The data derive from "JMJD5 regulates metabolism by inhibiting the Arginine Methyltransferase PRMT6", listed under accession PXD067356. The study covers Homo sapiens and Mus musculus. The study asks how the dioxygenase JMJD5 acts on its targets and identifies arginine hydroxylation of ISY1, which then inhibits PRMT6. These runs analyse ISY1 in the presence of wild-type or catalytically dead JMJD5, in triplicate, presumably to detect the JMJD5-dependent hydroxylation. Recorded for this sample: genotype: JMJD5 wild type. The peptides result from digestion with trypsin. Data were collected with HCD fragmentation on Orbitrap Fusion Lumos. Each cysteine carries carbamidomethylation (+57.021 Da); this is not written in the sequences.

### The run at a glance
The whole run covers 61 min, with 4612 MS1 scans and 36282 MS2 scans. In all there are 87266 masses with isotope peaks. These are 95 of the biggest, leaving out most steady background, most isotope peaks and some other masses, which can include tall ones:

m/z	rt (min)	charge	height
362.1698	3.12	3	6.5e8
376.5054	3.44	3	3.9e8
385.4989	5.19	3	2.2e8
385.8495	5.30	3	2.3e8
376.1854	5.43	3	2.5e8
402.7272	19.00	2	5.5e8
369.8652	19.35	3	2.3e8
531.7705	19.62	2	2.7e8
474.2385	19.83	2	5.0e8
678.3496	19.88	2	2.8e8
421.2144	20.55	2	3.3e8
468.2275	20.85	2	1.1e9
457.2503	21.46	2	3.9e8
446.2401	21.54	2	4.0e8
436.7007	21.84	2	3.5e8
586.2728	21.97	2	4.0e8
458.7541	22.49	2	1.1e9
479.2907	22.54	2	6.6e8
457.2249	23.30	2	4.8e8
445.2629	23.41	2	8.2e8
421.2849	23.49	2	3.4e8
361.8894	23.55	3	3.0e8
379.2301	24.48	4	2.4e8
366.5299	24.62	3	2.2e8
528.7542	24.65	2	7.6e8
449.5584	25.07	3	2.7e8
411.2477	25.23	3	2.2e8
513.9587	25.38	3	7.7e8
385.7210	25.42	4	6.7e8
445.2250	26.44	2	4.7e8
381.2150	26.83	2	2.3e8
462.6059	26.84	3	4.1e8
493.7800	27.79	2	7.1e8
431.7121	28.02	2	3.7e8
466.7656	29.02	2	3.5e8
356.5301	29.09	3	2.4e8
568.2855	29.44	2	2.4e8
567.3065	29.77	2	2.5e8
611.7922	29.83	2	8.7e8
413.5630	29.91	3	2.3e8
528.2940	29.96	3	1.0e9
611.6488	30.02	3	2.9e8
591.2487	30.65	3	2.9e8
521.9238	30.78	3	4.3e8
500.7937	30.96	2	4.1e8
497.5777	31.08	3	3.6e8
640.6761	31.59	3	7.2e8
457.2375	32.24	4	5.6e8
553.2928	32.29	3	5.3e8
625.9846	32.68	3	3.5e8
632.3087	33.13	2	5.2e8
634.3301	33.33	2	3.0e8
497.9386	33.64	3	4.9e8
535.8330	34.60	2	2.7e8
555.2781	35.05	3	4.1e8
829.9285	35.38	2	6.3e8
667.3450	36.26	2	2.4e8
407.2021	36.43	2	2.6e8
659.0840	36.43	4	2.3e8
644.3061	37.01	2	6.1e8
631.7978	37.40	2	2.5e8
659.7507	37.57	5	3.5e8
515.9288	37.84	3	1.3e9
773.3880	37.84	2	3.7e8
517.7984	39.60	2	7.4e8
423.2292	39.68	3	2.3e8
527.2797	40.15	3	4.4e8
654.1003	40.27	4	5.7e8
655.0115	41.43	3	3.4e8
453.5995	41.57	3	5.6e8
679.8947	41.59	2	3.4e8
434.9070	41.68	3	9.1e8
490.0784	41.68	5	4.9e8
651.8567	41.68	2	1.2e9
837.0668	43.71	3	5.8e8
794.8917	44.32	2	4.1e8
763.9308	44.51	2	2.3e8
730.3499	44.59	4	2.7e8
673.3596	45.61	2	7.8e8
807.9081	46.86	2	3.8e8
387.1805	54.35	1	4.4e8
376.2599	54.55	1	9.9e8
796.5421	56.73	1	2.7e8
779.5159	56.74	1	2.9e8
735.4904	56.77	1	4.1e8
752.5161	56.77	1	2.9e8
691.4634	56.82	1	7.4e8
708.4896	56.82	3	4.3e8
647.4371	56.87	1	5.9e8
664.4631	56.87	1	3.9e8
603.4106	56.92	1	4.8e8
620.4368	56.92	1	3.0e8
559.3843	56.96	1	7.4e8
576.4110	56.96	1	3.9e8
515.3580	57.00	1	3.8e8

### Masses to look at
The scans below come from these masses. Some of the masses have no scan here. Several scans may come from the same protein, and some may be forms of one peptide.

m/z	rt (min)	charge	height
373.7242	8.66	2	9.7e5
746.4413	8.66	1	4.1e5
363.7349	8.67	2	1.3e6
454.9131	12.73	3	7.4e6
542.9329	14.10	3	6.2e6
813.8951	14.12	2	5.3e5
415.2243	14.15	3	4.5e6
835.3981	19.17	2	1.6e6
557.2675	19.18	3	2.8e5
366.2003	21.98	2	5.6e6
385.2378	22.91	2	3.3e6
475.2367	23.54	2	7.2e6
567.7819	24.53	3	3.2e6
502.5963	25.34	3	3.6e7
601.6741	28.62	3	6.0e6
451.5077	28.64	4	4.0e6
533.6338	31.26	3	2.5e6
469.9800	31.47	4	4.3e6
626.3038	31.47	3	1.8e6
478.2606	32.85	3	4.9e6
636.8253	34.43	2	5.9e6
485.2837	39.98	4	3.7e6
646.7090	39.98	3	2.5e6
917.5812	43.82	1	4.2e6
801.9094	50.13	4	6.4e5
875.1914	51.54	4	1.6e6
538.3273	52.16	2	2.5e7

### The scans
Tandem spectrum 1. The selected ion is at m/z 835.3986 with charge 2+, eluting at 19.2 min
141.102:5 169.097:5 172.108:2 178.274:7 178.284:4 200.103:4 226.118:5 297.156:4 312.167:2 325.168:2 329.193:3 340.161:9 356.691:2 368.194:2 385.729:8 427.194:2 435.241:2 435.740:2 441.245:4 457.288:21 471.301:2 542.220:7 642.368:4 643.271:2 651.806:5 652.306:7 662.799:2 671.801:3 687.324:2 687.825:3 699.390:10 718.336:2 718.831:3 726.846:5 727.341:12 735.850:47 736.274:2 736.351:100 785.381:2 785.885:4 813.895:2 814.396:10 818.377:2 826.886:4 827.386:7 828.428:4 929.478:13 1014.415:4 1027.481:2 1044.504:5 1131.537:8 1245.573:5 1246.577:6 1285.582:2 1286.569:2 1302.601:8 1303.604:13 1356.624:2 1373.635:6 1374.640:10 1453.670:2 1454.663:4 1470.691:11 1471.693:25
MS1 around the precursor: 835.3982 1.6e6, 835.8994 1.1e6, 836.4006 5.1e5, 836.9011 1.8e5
Matches:
#1 (carb)-GVPAGNSDTEGGQPGRK (highly likely)
Fragment matches: {"457.288": "y4", "642.368": "y6", "699.390": "y7", "828.428": "y8", "929.478": "y9", "1044.504": "y10", "1131.537": "y11", "1245.573": "y12", "1302.601": "y13", "651.806": "y13(2+)", "1373.635": "y14", "687.324": "y14(2+)", "1470.691": "y15", "735.850": "y15(2+)", "785.381": "y16(2+)", "200.103": "b2", "297.156": "b3", "368.194": "b4", "1027.481": "y10-NH3", "1285.582": "y13-NH3", "1356.624": "y14-NH3", "1453.670": "y15-NH3", "726.846": "y15-H2O(2+)", "727.341": "y15-NH3(2+)", "172.108": "a2", "826.886": "precursor-NH3(2+)", "141.102": "int. PA-CO", "169.097": "int. PA", "226.118": "int. QP", "340.161": "int. PAGN", "427.194": "int. PAGNS", "542.220": "int. PAGNSD", "652.306": "y13(2+) 13C", "687.825": "y14(2+) 13C", "827.386": "precursor-NH3(2+) 13C", "1246.577": "y12 13C", "1303.604": "y13 13C", "1374.640": "y14 13C", "1454.663": "y15-NH3 13C"}

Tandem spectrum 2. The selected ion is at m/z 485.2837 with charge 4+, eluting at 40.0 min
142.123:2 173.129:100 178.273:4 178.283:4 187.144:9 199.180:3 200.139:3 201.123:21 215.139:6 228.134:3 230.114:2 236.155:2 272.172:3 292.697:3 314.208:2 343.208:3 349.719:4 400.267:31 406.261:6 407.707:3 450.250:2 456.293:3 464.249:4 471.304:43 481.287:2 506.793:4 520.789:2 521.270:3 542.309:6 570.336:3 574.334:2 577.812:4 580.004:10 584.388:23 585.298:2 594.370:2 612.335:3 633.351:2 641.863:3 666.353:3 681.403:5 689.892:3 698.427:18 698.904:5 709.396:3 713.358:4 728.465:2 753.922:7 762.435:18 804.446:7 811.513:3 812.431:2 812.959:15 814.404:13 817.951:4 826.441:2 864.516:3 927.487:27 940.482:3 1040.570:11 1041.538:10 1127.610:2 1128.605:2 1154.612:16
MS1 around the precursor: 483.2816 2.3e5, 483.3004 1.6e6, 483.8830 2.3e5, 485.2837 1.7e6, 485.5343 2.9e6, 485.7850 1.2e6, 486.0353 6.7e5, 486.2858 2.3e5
Matches:
#1 SLLTQLRAEDLNIAPRK (almost certain)
Fragment matches: {"400.267": "y3", "471.304": "y4", "236.155": "y4(2+)", "584.388": "y5", "292.697": "y5(2+)", "698.427": "y6", "349.719": "y6(2+)", "811.513": "y7", "406.261": "y7(2+)", "641.863": "y11(2+)", "762.435": "y13(2+)", "812.959": "y14(2+)", "542.309": "y14(3+)", "580.004": "y15(3+)", "201.123": "b2", "314.208": "b3", "506.793": "b9(2+)", "1127.610": "b10", "681.403": "y6-NH3", "633.351": "y11-NH3(2+)", "689.892": "y12-NH3(2+)", "753.922": "y13-NH3(2+)", "804.446": "y14-NH3(2+)", "612.335": "b11-NH3(2+)", "173.129": "a2", "187.144": "int. LT-CO", "200.139": "int. LN-CO", "215.139": "int. LT", "228.134": "int. LN", "230.114": "int. TQ", "1128.605": "b10 13C"}

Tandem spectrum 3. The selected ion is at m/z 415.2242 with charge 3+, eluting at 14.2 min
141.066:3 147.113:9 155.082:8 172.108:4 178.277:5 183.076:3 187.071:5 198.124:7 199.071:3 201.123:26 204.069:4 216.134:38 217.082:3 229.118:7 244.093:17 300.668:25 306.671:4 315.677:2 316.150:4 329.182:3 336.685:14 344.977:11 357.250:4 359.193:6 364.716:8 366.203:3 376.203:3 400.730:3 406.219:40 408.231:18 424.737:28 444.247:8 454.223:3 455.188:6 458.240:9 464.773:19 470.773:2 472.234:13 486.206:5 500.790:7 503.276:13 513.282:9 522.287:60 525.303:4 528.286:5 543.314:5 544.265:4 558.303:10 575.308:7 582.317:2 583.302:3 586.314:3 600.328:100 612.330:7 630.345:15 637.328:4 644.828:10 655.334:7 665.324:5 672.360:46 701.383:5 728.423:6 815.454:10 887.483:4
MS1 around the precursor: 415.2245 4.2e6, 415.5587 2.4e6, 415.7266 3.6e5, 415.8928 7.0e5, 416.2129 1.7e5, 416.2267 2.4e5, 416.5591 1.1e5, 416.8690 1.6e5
Matches: no confident match

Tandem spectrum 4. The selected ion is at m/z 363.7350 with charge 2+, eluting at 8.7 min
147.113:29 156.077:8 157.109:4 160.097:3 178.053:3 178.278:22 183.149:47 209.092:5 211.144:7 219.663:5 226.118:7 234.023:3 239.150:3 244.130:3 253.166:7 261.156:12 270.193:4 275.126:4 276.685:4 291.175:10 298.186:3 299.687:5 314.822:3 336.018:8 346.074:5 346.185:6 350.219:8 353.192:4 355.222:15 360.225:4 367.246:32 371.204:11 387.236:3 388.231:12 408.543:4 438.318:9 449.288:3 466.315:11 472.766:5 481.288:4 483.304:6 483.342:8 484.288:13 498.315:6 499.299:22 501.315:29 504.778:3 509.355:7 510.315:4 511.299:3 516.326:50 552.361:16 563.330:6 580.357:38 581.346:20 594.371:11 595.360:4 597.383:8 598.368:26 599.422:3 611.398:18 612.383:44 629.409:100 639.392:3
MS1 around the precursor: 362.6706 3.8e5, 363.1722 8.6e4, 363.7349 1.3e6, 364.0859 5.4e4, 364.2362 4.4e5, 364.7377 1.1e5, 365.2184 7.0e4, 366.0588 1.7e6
Matches:
#1 LPRVGGK (more likely than not)
#2 PLRVGGK (less likely)
Fragment matches (first sequence): {"147.113": "y1", "261.156": "y3", "360.225": "y4", "516.326": "y5", "211.144": "b2", "367.246": "b3", "466.315": "b4", "580.357": "b6", "244.130": "y3-NH3", "499.299": "y5-NH3", "350.219": "b3-NH3", "449.288": "b4-NH3", "253.166": "b5-H2O(2+)", "563.330": "b6-NH3", "183.149": "a2", "438.318": "a4", "552.361": "a6", "355.222": "precursor-NH3(2+)"}

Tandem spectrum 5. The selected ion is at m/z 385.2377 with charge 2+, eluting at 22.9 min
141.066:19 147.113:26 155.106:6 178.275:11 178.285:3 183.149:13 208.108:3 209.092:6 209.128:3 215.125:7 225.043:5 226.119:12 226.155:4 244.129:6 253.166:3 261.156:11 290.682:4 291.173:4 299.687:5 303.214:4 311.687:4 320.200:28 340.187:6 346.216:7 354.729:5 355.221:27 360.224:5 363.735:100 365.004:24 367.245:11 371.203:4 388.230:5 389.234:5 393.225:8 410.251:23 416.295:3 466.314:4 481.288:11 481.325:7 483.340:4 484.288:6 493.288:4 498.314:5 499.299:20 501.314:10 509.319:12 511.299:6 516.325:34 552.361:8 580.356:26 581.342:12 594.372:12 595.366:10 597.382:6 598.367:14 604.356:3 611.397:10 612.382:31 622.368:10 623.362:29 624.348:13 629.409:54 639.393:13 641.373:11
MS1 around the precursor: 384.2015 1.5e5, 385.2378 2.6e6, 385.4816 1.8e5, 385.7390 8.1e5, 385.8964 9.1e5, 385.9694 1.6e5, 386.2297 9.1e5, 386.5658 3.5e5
Matches:
#1 (carb)-LPRVGGK (highly likely)
Fragment matches: {"147.113": "y1", "261.156": "y3", "360.224": "y4", "516.325": "y5", "410.251": "b3", "509.319": "b4", "623.362": "b6", "244.129": "y3-NH3", "499.299": "y5-NH3", "393.225": "b3-NH3", "226.155": "a2", "481.325": "a4", "595.366": "a6"}

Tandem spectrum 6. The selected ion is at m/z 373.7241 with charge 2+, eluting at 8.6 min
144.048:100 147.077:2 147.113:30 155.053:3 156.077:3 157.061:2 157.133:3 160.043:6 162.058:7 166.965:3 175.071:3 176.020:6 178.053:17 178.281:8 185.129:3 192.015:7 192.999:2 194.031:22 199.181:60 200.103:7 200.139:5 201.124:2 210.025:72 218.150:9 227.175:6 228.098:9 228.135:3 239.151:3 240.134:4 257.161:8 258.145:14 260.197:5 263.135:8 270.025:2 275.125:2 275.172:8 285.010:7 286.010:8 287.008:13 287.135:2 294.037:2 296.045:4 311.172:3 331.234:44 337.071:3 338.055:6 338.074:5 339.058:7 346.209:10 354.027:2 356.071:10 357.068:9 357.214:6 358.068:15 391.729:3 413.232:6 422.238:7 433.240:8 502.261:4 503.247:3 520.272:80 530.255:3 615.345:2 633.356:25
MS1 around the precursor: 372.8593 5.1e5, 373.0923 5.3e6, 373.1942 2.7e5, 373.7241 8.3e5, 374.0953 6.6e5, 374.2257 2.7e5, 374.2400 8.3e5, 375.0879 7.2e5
Matches:
#1 IISSAQK (almost certain)
Fragment matches: {"147.113": "y1", "275.172": "y2", "346.209": "y3", "433.240": "y4", "520.272": "y5", "633.356": "y6", "227.175": "b2", "257.161": "y2-H2O", "258.145": "y2-NH3", "502.261": "y5-H2O", "503.247": "y5-NH3", "615.345": "y6-H2O", "199.181": "a2", "287.135": "int. SAQ"}

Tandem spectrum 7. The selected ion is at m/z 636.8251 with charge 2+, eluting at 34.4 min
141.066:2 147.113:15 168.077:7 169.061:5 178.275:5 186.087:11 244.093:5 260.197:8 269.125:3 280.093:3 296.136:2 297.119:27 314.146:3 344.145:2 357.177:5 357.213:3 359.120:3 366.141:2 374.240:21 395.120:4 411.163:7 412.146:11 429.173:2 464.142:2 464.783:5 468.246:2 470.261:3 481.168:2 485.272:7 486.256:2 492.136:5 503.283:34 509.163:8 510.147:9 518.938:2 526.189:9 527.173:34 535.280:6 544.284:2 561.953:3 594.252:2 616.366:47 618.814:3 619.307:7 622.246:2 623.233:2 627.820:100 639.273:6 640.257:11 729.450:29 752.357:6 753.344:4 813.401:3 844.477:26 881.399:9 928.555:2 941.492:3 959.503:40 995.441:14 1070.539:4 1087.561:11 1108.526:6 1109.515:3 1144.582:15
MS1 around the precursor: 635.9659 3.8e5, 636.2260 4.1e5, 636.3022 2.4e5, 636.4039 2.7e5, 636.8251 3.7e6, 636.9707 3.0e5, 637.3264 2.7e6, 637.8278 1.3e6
Matches:
#1 QGQDDLLENIK (almost certain)
Fragment matches: {"147.113": "y1", "260.197": "y2", "374.240": "y3", "503.283": "y4", "616.366": "y5", "729.450": "y6", "844.477": "y7", "959.503": "y8", "1087.561": "y9", "544.284": "y9(2+)", "1144.582": "y10", "186.087": "b2", "314.146": "b3", "429.173": "b4", "357.213": "y3-NH3", "485.272": "y4-H2O", "486.256": "y4-NH3", "941.492": "y8-H2O", "1070.539": "y9-NH3", "535.280": "y9-H2O(2+)", "168.077": "b2-H2O", "169.061": "b2-NH3", "296.136": "b3-H2O", "297.119": "b3-NH3", "411.163": "b4-H2O", "412.146": "b4-NH3", "526.189": "b5-H2O", "527.173": "b5-NH3", "639.273": "b6-H2O", "640.257": "b6-NH3", "752.357": "b7-H2O", "753.344": "b7-NH3", "881.399": "b8-H2O", "995.441": "b9-H2O", "1108.526": "b10-H2O", "1109.515": "b10-NH3", "627.820": "precursor-H2O(2+)", "244.093": "int. QD", "344.145": "int. DDL", "357.177": "int. LEN", "359.120": "int. QDD", "470.261": "int. LLEN"}

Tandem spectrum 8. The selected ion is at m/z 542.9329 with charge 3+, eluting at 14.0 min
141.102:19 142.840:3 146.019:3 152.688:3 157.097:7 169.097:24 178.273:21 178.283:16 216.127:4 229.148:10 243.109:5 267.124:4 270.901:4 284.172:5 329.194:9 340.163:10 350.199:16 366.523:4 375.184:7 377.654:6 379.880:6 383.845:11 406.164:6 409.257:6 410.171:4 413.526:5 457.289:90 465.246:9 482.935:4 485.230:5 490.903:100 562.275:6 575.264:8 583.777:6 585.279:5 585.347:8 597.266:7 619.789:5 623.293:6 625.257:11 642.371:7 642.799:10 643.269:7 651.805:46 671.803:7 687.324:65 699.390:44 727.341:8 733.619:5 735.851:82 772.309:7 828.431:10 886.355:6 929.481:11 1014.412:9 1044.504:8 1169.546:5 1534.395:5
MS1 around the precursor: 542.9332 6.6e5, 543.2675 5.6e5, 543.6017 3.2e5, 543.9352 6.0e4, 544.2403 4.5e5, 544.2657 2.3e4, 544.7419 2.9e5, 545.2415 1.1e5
Compared with scan 1, this peptide measures about 43.01 Da lighter. The peaks in common include that scan's y6, y7, y8, y9, y10, y13(2+), y14(2+) and y15(2+). Moved by the same mass: scan 1's b2 to 157.097.
Matches:
#1 GVPAGNSDTEGGQPGRK (almost certain)
Fragment matches: {"457.289": "y4", "229.148": "y4(2+)", "585.347": "y5", "642.371": "y6", "699.390": "y7", "350.199": "y7(2+)", "828.431": "y8", "929.481": "y9", "465.246": "y9(2+)", "1044.504": "y10", "623.293": "y12(2+)", "651.805": "y13(2+)", "687.324": "y14(2+)", "735.851": "y15(2+)", "490.903": "y15(3+)", "157.097": "b2", "642.799": "y13-H2O(2+)", "727.341": "y15-NH3(2+)", "141.102": "int. PA-CO", "169.097": "int. PA", "243.109": "int. AGN", "340.163": "int. PAGN"}

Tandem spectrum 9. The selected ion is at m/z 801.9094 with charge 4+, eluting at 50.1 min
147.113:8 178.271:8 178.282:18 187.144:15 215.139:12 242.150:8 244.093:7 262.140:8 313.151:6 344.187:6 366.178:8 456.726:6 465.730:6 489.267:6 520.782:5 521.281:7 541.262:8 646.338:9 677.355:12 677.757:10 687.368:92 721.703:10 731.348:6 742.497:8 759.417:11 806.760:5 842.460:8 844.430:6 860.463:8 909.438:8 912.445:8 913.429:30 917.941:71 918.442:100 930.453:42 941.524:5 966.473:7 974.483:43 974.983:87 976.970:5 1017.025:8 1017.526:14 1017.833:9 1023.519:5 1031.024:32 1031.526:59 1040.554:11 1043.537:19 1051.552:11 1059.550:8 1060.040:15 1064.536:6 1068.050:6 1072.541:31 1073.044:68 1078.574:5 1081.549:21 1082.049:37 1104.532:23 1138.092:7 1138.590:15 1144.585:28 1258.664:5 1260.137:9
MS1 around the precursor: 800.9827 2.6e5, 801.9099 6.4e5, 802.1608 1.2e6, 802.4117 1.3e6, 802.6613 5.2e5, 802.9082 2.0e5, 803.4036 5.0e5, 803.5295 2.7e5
Matches:
#1 NFRDLLTDEPFSRQDIITLQDPTNLDK (almost certain)
Fragment matches: {"147.113": "y1", "262.140": "y2", "489.267": "y4", "687.368": "y6", "344.187": "y6(2+)", "930.453": "y8", "465.730": "y8(2+)", "1043.537": "y9", "1144.585": "y10", "646.338": "b5", "759.417": "b6", "860.463": "b7", "1104.532": "b9", "917.941": "b15(2+)", "974.483": "b16(2+)", "1031.024": "b17(2+)", "1081.549": "b18(2+)", "1138.092": "b19(2+)", "912.445": "y8-H2O", "913.429": "y8-NH3", "456.726": "y8-H2O(2+)", "842.460": "b7-H2O", "1072.541": "b18-H2O(2+)", "1073.044": "b18-NH3(2+)", "187.144": "int. LT-CO", "215.139": "int. LT", "242.150": "int. LQ", "244.093": "int. QD", "313.151": "int. PTN", "541.262": "int. PTNLD", "731.348": "int. PFSRQD", "918.442": "b15(2+) 13C", "974.983": "b16(2+) 13C", "1031.526": "b17(2+) 13C", "1082.049": "b18(2+) 13C", "1138.590": "b19(2+) 13C"}

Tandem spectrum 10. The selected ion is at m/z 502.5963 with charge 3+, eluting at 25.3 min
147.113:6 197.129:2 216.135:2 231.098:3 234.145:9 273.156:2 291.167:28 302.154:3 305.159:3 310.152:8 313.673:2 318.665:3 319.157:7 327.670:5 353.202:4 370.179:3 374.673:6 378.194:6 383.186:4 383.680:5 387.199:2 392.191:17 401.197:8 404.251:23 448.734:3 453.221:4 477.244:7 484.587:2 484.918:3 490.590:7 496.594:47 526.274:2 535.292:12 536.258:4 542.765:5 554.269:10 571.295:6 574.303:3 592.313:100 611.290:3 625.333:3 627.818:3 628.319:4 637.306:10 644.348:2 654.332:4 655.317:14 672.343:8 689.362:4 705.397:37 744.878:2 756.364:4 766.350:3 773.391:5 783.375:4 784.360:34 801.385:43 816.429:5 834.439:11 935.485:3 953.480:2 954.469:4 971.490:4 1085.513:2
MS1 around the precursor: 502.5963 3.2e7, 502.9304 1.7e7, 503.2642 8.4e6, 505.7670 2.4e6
Matches: not identified

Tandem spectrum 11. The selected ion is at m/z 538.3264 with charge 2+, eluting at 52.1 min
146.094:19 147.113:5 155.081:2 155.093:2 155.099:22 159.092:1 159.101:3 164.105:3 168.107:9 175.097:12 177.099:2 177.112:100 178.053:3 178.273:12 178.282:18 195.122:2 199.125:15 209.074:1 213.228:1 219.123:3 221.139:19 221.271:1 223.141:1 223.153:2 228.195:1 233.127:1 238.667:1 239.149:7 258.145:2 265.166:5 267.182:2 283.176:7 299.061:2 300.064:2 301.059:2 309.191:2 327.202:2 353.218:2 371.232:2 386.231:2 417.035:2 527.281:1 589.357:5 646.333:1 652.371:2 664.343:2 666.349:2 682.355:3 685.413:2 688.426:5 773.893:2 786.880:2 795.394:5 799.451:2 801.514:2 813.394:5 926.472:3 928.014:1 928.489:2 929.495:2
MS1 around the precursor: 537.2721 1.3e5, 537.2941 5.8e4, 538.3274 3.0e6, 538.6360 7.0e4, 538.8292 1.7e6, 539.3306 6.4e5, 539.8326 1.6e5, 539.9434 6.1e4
Matches: unidentified

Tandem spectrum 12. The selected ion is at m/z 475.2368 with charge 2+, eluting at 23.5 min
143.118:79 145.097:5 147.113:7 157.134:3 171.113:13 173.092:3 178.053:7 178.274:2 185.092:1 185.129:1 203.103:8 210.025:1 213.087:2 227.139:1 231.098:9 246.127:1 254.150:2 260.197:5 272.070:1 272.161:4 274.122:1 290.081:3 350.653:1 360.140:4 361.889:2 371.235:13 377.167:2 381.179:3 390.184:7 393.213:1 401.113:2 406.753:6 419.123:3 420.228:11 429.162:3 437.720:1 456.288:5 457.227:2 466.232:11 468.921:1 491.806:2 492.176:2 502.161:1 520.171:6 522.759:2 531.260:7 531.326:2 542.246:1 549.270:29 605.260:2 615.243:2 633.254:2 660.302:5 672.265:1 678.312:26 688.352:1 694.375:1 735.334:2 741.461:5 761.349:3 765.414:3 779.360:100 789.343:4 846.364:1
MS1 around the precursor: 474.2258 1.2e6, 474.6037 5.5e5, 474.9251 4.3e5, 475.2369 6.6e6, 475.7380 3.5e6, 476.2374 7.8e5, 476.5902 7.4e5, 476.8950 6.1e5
Matches:
#1 GITEECLK (almost certain)
Fragment matches: {"147.113": "y1", "260.197": "y2", "420.228": "y3", "549.270": "y4", "678.312": "y5", "779.360": "y6", "390.184": "y6(2+)", "171.113": "b2", "272.161": "b3", "531.260": "y4-H2O", "660.302": "y5-H2O", "761.349": "y6-H2O", "381.179": "y6-H2O(2+)", "437.720": "y7-H2O(2+)", "254.150": "b3-H2O", "672.265": "b6-H2O", "143.118": "a2", "466.232": "precursor-H2O(2+)", "203.103": "int. TE-CO", "213.087": "int. TE-H2O", "231.098": "int. TE", "246.127": "int. CL-CO", "272.070": "int. EC-H2O", "274.122": "int. CL", "290.081": "int. EC", "360.140": "int. TEE", "401.113": "int. EEC-H2O", "419.123": "int. EEC", "520.171": "int. TEEC"}

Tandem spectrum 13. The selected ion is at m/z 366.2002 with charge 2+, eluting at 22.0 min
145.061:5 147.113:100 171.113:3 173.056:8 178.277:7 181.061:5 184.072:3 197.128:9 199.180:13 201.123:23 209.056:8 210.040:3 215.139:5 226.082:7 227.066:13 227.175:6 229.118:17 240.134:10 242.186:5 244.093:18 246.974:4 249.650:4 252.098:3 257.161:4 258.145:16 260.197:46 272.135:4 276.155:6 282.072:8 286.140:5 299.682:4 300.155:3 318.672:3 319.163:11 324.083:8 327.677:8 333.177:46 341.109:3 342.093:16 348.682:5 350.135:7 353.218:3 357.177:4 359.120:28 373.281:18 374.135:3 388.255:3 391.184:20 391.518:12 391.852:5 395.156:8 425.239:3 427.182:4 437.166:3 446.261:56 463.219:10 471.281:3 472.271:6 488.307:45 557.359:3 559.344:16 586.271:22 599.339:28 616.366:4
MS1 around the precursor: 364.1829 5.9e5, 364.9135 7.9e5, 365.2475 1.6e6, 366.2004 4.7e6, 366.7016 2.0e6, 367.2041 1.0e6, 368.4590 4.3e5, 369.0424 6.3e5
Matches:
#1 GDILGEK (more likely than not)
Fragment matches: {"147.113": "y1", "276.155": "y2", "333.177": "y3", "446.261": "y4", "559.344": "y5", "173.056": "b2", "286.140": "b3", "145.061": "a2", "258.145": "a3", "300.155": "int. LGE"}

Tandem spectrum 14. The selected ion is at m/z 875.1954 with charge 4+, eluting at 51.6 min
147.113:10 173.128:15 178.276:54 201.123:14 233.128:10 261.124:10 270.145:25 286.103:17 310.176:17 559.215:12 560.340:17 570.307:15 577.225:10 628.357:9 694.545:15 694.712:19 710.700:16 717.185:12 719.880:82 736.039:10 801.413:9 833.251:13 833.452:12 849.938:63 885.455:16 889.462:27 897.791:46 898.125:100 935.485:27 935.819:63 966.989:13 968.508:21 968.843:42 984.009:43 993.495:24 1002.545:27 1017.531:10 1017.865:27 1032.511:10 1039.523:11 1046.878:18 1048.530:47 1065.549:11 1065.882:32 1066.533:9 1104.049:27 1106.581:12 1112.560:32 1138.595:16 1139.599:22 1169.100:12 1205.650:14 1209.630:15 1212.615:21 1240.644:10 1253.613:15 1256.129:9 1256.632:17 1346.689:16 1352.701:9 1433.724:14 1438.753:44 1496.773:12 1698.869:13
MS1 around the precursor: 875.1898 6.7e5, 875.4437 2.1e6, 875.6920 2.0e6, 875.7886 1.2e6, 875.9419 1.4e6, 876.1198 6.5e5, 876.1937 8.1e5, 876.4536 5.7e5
Matches:
#1 DSTGSFVLPFRQVMYAPYPTTHIDVDVNTVK (highly likely)
Fragment matches: {"147.113": "y1", "560.340": "y5", "889.462": "y8", "1002.545": "y9", "1139.599": "y10", "570.307": "y10(2+)", "1240.644": "y11", "1438.753": "y13", "719.880": "y13(2+)", "801.413": "y14(2+)", "1698.869": "y15", "849.938": "y15(2+)", "885.455": "y16(2+)", "966.989": "y17(2+)", "1032.511": "y18(2+)", "897.791": "y23(3+)", "935.485": "y24(3+)", "968.508": "y25(3+)", "1017.531": "y26(3+)", "1065.549": "y28(3+)", "286.103": "b3-H2O", "577.225": "b6-H2O", "628.357": "int. PFRQV", "898.125": "y23(3+) 13C", "935.819": "y24(3+) 13C", "968.843": "y25(3+) 13C", "1017.865": "y26(3+) 13C", "1065.882": "y28(3+) 13C"}
Probable co-eluting peptide: LSSLQEGSYLLSHAAEDSSLLIYK [z=3] - b2 201.123, y2 310.176, y10 1138.595, y11 1209.630, y12 1346.689, y13 1433.724

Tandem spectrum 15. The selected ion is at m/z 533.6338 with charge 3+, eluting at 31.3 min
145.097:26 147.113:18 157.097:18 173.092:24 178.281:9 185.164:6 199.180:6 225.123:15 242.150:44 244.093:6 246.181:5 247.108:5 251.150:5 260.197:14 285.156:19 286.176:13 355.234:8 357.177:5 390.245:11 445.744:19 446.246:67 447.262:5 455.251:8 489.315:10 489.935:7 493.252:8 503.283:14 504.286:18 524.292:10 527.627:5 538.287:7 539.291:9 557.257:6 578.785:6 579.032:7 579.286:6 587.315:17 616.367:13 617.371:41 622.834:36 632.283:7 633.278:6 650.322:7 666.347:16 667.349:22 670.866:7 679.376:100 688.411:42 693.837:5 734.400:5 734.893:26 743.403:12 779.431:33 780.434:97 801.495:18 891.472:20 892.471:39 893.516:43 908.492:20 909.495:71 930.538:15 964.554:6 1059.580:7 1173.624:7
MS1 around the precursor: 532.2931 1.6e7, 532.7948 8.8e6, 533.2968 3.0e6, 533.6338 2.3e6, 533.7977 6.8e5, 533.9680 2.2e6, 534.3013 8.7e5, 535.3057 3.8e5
Matches:
#1 LQLANEEIAQVRSK (almost certain)
Fragment matches: {"147.113": "y1", "390.245": "y3", "489.315": "y4", "617.371": "y5", "688.411": "y6", "801.495": "y7", "930.538": "y8", "1059.580": "y9", "1173.624": "y10", "587.315": "y10(2+)", "622.834": "y11(2+)", "679.376": "y12(2+)", "743.403": "y13(2+)", "242.150": "b2", "355.234": "b3", "670.866": "y12-NH3(2+)", "734.400": "y13-H2O(2+)", "734.893": "y13-NH3(2+)", "225.123": "b2-NH3", "527.627": "precursor-H2O(3+)"}
Probable co-eluting peptide: GVQYLNEIK [z=2] - b2 157.097, y2 260.197, b3 285.156, y4 503.283, y5 616.367, y6 779.431

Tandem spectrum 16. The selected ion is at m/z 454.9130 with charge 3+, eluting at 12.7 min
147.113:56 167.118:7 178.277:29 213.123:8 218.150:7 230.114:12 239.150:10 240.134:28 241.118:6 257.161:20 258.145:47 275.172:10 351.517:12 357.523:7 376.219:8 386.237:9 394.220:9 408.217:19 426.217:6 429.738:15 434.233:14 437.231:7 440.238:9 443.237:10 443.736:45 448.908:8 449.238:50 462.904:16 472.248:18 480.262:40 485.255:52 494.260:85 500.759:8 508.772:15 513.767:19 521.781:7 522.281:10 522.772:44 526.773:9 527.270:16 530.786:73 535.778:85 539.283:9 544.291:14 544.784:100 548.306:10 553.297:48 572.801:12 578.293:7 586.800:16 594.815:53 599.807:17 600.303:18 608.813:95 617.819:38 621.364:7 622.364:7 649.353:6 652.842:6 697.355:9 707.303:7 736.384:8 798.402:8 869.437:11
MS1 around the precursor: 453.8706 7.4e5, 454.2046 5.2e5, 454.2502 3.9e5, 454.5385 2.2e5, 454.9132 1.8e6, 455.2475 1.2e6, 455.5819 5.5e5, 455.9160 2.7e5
Matches:
#1 RRWGASTATTQK (almost certain)
Fragment matches: {"147.113": "y1", "275.172": "y2", "376.219": "y3", "548.306": "y5", "649.353": "y6", "736.384": "y7", "408.217": "b7(2+)", "443.736": "b8(2+)", "494.260": "b9(2+)", "544.784": "b10(2+)", "608.813": "b11(2+)", "257.161": "y2-H2O", "258.145": "y2-NH3", "594.815": "y11-H2O(2+)", "539.283": "b4-NH3", "697.355": "b6-NH3", "798.402": "b7-NH3", "869.437": "b8-NH3", "485.255": "b9-H2O(2+)", "535.778": "b10-H2O(2+)", "599.807": "b11-H2O(2+)", "600.303": "b11-NH3(2+)", "448.908": "precursor-H2O(3+)", "449.238": "precursor-NH3(3+)", "230.114": "int. TQ"}

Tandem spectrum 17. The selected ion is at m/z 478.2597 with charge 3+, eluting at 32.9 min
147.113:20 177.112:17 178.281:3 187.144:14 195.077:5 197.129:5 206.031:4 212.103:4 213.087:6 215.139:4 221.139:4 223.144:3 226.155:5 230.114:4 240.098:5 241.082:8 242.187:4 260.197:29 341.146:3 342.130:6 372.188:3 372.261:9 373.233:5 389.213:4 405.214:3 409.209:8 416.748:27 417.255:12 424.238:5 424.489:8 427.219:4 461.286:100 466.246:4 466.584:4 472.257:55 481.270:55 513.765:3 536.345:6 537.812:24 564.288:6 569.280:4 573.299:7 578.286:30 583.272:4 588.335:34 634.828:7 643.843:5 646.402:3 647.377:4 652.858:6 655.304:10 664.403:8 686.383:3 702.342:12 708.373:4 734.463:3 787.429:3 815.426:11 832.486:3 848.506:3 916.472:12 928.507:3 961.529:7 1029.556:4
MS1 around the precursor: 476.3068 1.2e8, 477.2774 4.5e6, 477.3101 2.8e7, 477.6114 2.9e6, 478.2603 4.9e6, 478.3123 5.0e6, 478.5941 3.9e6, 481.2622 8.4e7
Matches:
#1 QETIESRLSELK (almost certain)
Fragment matches: {"147.113": "y1", "260.197": "y2", "373.233": "y6(2+)", "832.486": "y7", "416.748": "y7(2+)", "961.529": "y8", "481.270": "y8(2+)", "537.812": "y9(2+)", "588.335": "y10(2+)", "652.858": "y11(2+)", "242.187": "y2-H2O", "240.098": "b2-H2O", "241.082": "b2-NH3", "341.146": "b3-H2O", "342.130": "b3-NH3", "583.272": "b5-H2O", "513.765": "b9-H2O(2+)", "578.286": "b10-H2O(2+)", "634.828": "b11-H2O(2+)", "230.114": "a2", "472.257": "precursor-H2O(3+)", "187.144": "int. TI-CO", "197.129": "int. TI-H2O", "215.139": "int. TI"}

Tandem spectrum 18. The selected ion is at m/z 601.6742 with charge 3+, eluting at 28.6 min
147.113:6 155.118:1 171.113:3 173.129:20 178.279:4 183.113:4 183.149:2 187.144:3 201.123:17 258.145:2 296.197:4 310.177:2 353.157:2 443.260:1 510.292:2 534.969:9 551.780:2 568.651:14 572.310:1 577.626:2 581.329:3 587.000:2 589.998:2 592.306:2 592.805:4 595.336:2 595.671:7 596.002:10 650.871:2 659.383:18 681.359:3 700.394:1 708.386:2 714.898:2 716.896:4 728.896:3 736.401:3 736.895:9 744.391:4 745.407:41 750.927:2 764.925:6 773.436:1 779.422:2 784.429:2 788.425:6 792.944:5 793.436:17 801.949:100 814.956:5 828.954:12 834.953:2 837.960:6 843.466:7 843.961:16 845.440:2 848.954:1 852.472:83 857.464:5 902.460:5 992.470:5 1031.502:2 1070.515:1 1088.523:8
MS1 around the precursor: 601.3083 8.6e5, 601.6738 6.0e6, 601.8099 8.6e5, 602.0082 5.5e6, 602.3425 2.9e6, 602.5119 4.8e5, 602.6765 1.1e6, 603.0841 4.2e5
Matches:
#1 VTLGDTLTRRSISQQK (almost certain)
Fragment matches: {"147.113": "y1", "659.383": "y11(2+)", "716.896": "y12(2+)", "745.407": "y13(2+)", "801.949": "y14(2+)", "534.969": "y14(3+)", "852.472": "y15(2+)", "568.651": "y15(3+)", "201.123": "b2", "764.925": "b14(2+)", "828.954": "b15(2+)", "258.145": "y2-NH3", "650.871": "y11-NH3(2+)", "708.386": "y12-NH3(2+)", "736.401": "y13-H2O(2+)", "736.895": "y13-NH3(2+)", "792.944": "y14-H2O(2+)", "793.436": "y14-NH3(2+)", "843.466": "y15-H2O(2+)", "843.961": "y15-NH3(2+)", "183.113": "b2-H2O", "296.197": "b3-H2O", "173.129": "a2", "595.671": "precursor-H2O(3+)", "596.002": "precursor-NH3(3+)", "171.113": "int. LG"}

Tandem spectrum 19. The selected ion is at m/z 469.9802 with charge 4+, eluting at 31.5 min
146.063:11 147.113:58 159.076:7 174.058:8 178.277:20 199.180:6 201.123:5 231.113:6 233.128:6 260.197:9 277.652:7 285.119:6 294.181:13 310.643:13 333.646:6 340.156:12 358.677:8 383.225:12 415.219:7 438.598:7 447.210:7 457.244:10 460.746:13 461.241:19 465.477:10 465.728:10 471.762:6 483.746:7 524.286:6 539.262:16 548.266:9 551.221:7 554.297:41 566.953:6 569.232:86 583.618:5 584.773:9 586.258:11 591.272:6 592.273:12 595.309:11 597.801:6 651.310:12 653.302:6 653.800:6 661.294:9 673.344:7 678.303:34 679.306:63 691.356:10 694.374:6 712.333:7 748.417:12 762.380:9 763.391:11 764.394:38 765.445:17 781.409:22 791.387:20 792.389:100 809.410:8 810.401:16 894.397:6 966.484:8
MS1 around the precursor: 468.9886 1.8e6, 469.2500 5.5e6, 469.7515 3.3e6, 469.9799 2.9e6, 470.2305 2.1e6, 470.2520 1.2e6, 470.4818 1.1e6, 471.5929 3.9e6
Matches:
#1 QERDGPVEFQHPYFK (almost certain)
Fragment matches: {"147.113": "y1", "294.181": "y2", "457.244": "y3", "554.297": "y4", "277.652": "y4(2+)", "691.356": "y5", "966.484": "y7", "483.746": "y7(2+)", "548.266": "y8(2+)", "597.801": "y9(2+)", "810.401": "y13(2+)", "583.618": "y14(3+)", "586.258": "b5", "539.262": "y8-H2O(2+)", "569.232": "b5-NH3", "285.119": "b5-NH3(2+)", "333.646": "b6-NH3(2+)", "894.397": "b8-NH3", "447.210": "b8-H2O(2+)", "584.773": "b10-H2O(2+)", "653.302": "b11-H2O(2+)", "653.800": "b11-NH3(2+)", "465.477": "precursor-H2O(4+)", "465.728": "precursor-H2O(4+) 13C"}

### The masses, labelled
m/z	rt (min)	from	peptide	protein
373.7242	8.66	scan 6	IISSAQK	HSF2 (or a close relative)
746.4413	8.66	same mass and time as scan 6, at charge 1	IISSAQK	HSF2 (or a close relative)
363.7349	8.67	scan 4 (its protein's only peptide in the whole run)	LPRVGGK (uncertain)	Lars1, if the peptide is right (rests on one peptide)
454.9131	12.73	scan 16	RRWGASTATTQK	ACIN1
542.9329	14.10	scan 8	GVPAGNSDTEGGQPGRK	ACIN1
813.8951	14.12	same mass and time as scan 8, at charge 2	GVPAGNSDTEGGQPGRK	ACIN1
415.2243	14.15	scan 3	no label	-
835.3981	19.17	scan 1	(carb)-GVPAGNSDTEGGQPGRK	ACIN1
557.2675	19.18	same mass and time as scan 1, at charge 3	(carb)-GVPAGNSDTEGGQPGRK	ACIN1
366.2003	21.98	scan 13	GDILGEK (uncertain)	-
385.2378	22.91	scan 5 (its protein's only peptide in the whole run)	(carb)-LPRVGGK	Lars1 (rests on one peptide)
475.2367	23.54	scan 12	GITEECLK	ACIN1
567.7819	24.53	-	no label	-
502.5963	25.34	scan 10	no label	-
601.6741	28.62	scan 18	VTLGDTLTRRSISQQK	ACIN1
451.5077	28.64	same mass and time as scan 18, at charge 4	VTLGDTLTRRSISQQK	ACIN1
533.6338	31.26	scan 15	LQLANEEIAQVRSK	TACC3
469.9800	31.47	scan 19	QERDGPVEFQHPYFK	HSF2
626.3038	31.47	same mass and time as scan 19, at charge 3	QERDGPVEFQHPYFK	HSF2
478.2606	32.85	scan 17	QETIESRLSELK	HSF2
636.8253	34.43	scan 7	QGQDDLLENIK	HSF2
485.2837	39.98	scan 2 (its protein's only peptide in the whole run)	SLLTQLRAEDLNIAPRK	ADO (rests on one peptide)
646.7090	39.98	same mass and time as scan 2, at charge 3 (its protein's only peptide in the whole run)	SLLTQLRAEDLNIAPRK	ADO (rests on one peptide)
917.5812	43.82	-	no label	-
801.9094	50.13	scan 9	NFRDLLTDEPFSRQDIITLQDPTNLDK	PPIL2
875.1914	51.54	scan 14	DSTGSFVLPFRQVMYAPYPTTHIDVDVNTVK	C9orf72
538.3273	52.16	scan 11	no label	-

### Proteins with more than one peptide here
- Scans 1, 8, 12, 16 and 18: 4 peptides of Apoptotic chromatin condensation inducer in the nucleus (ACIN1, Q9UKV3). These scans cover residues 541-548, 832-860 and 971-986 of its 1341 residues.
- Scans 6, 7, 17 and 19: 4 peptides of Heat shock factor protein 2 (HSF2, Q03933). These scans cover residues 83-108, 129-135 and 140-151 of its 536 residues. 1 of the peptides could also come from a close relative.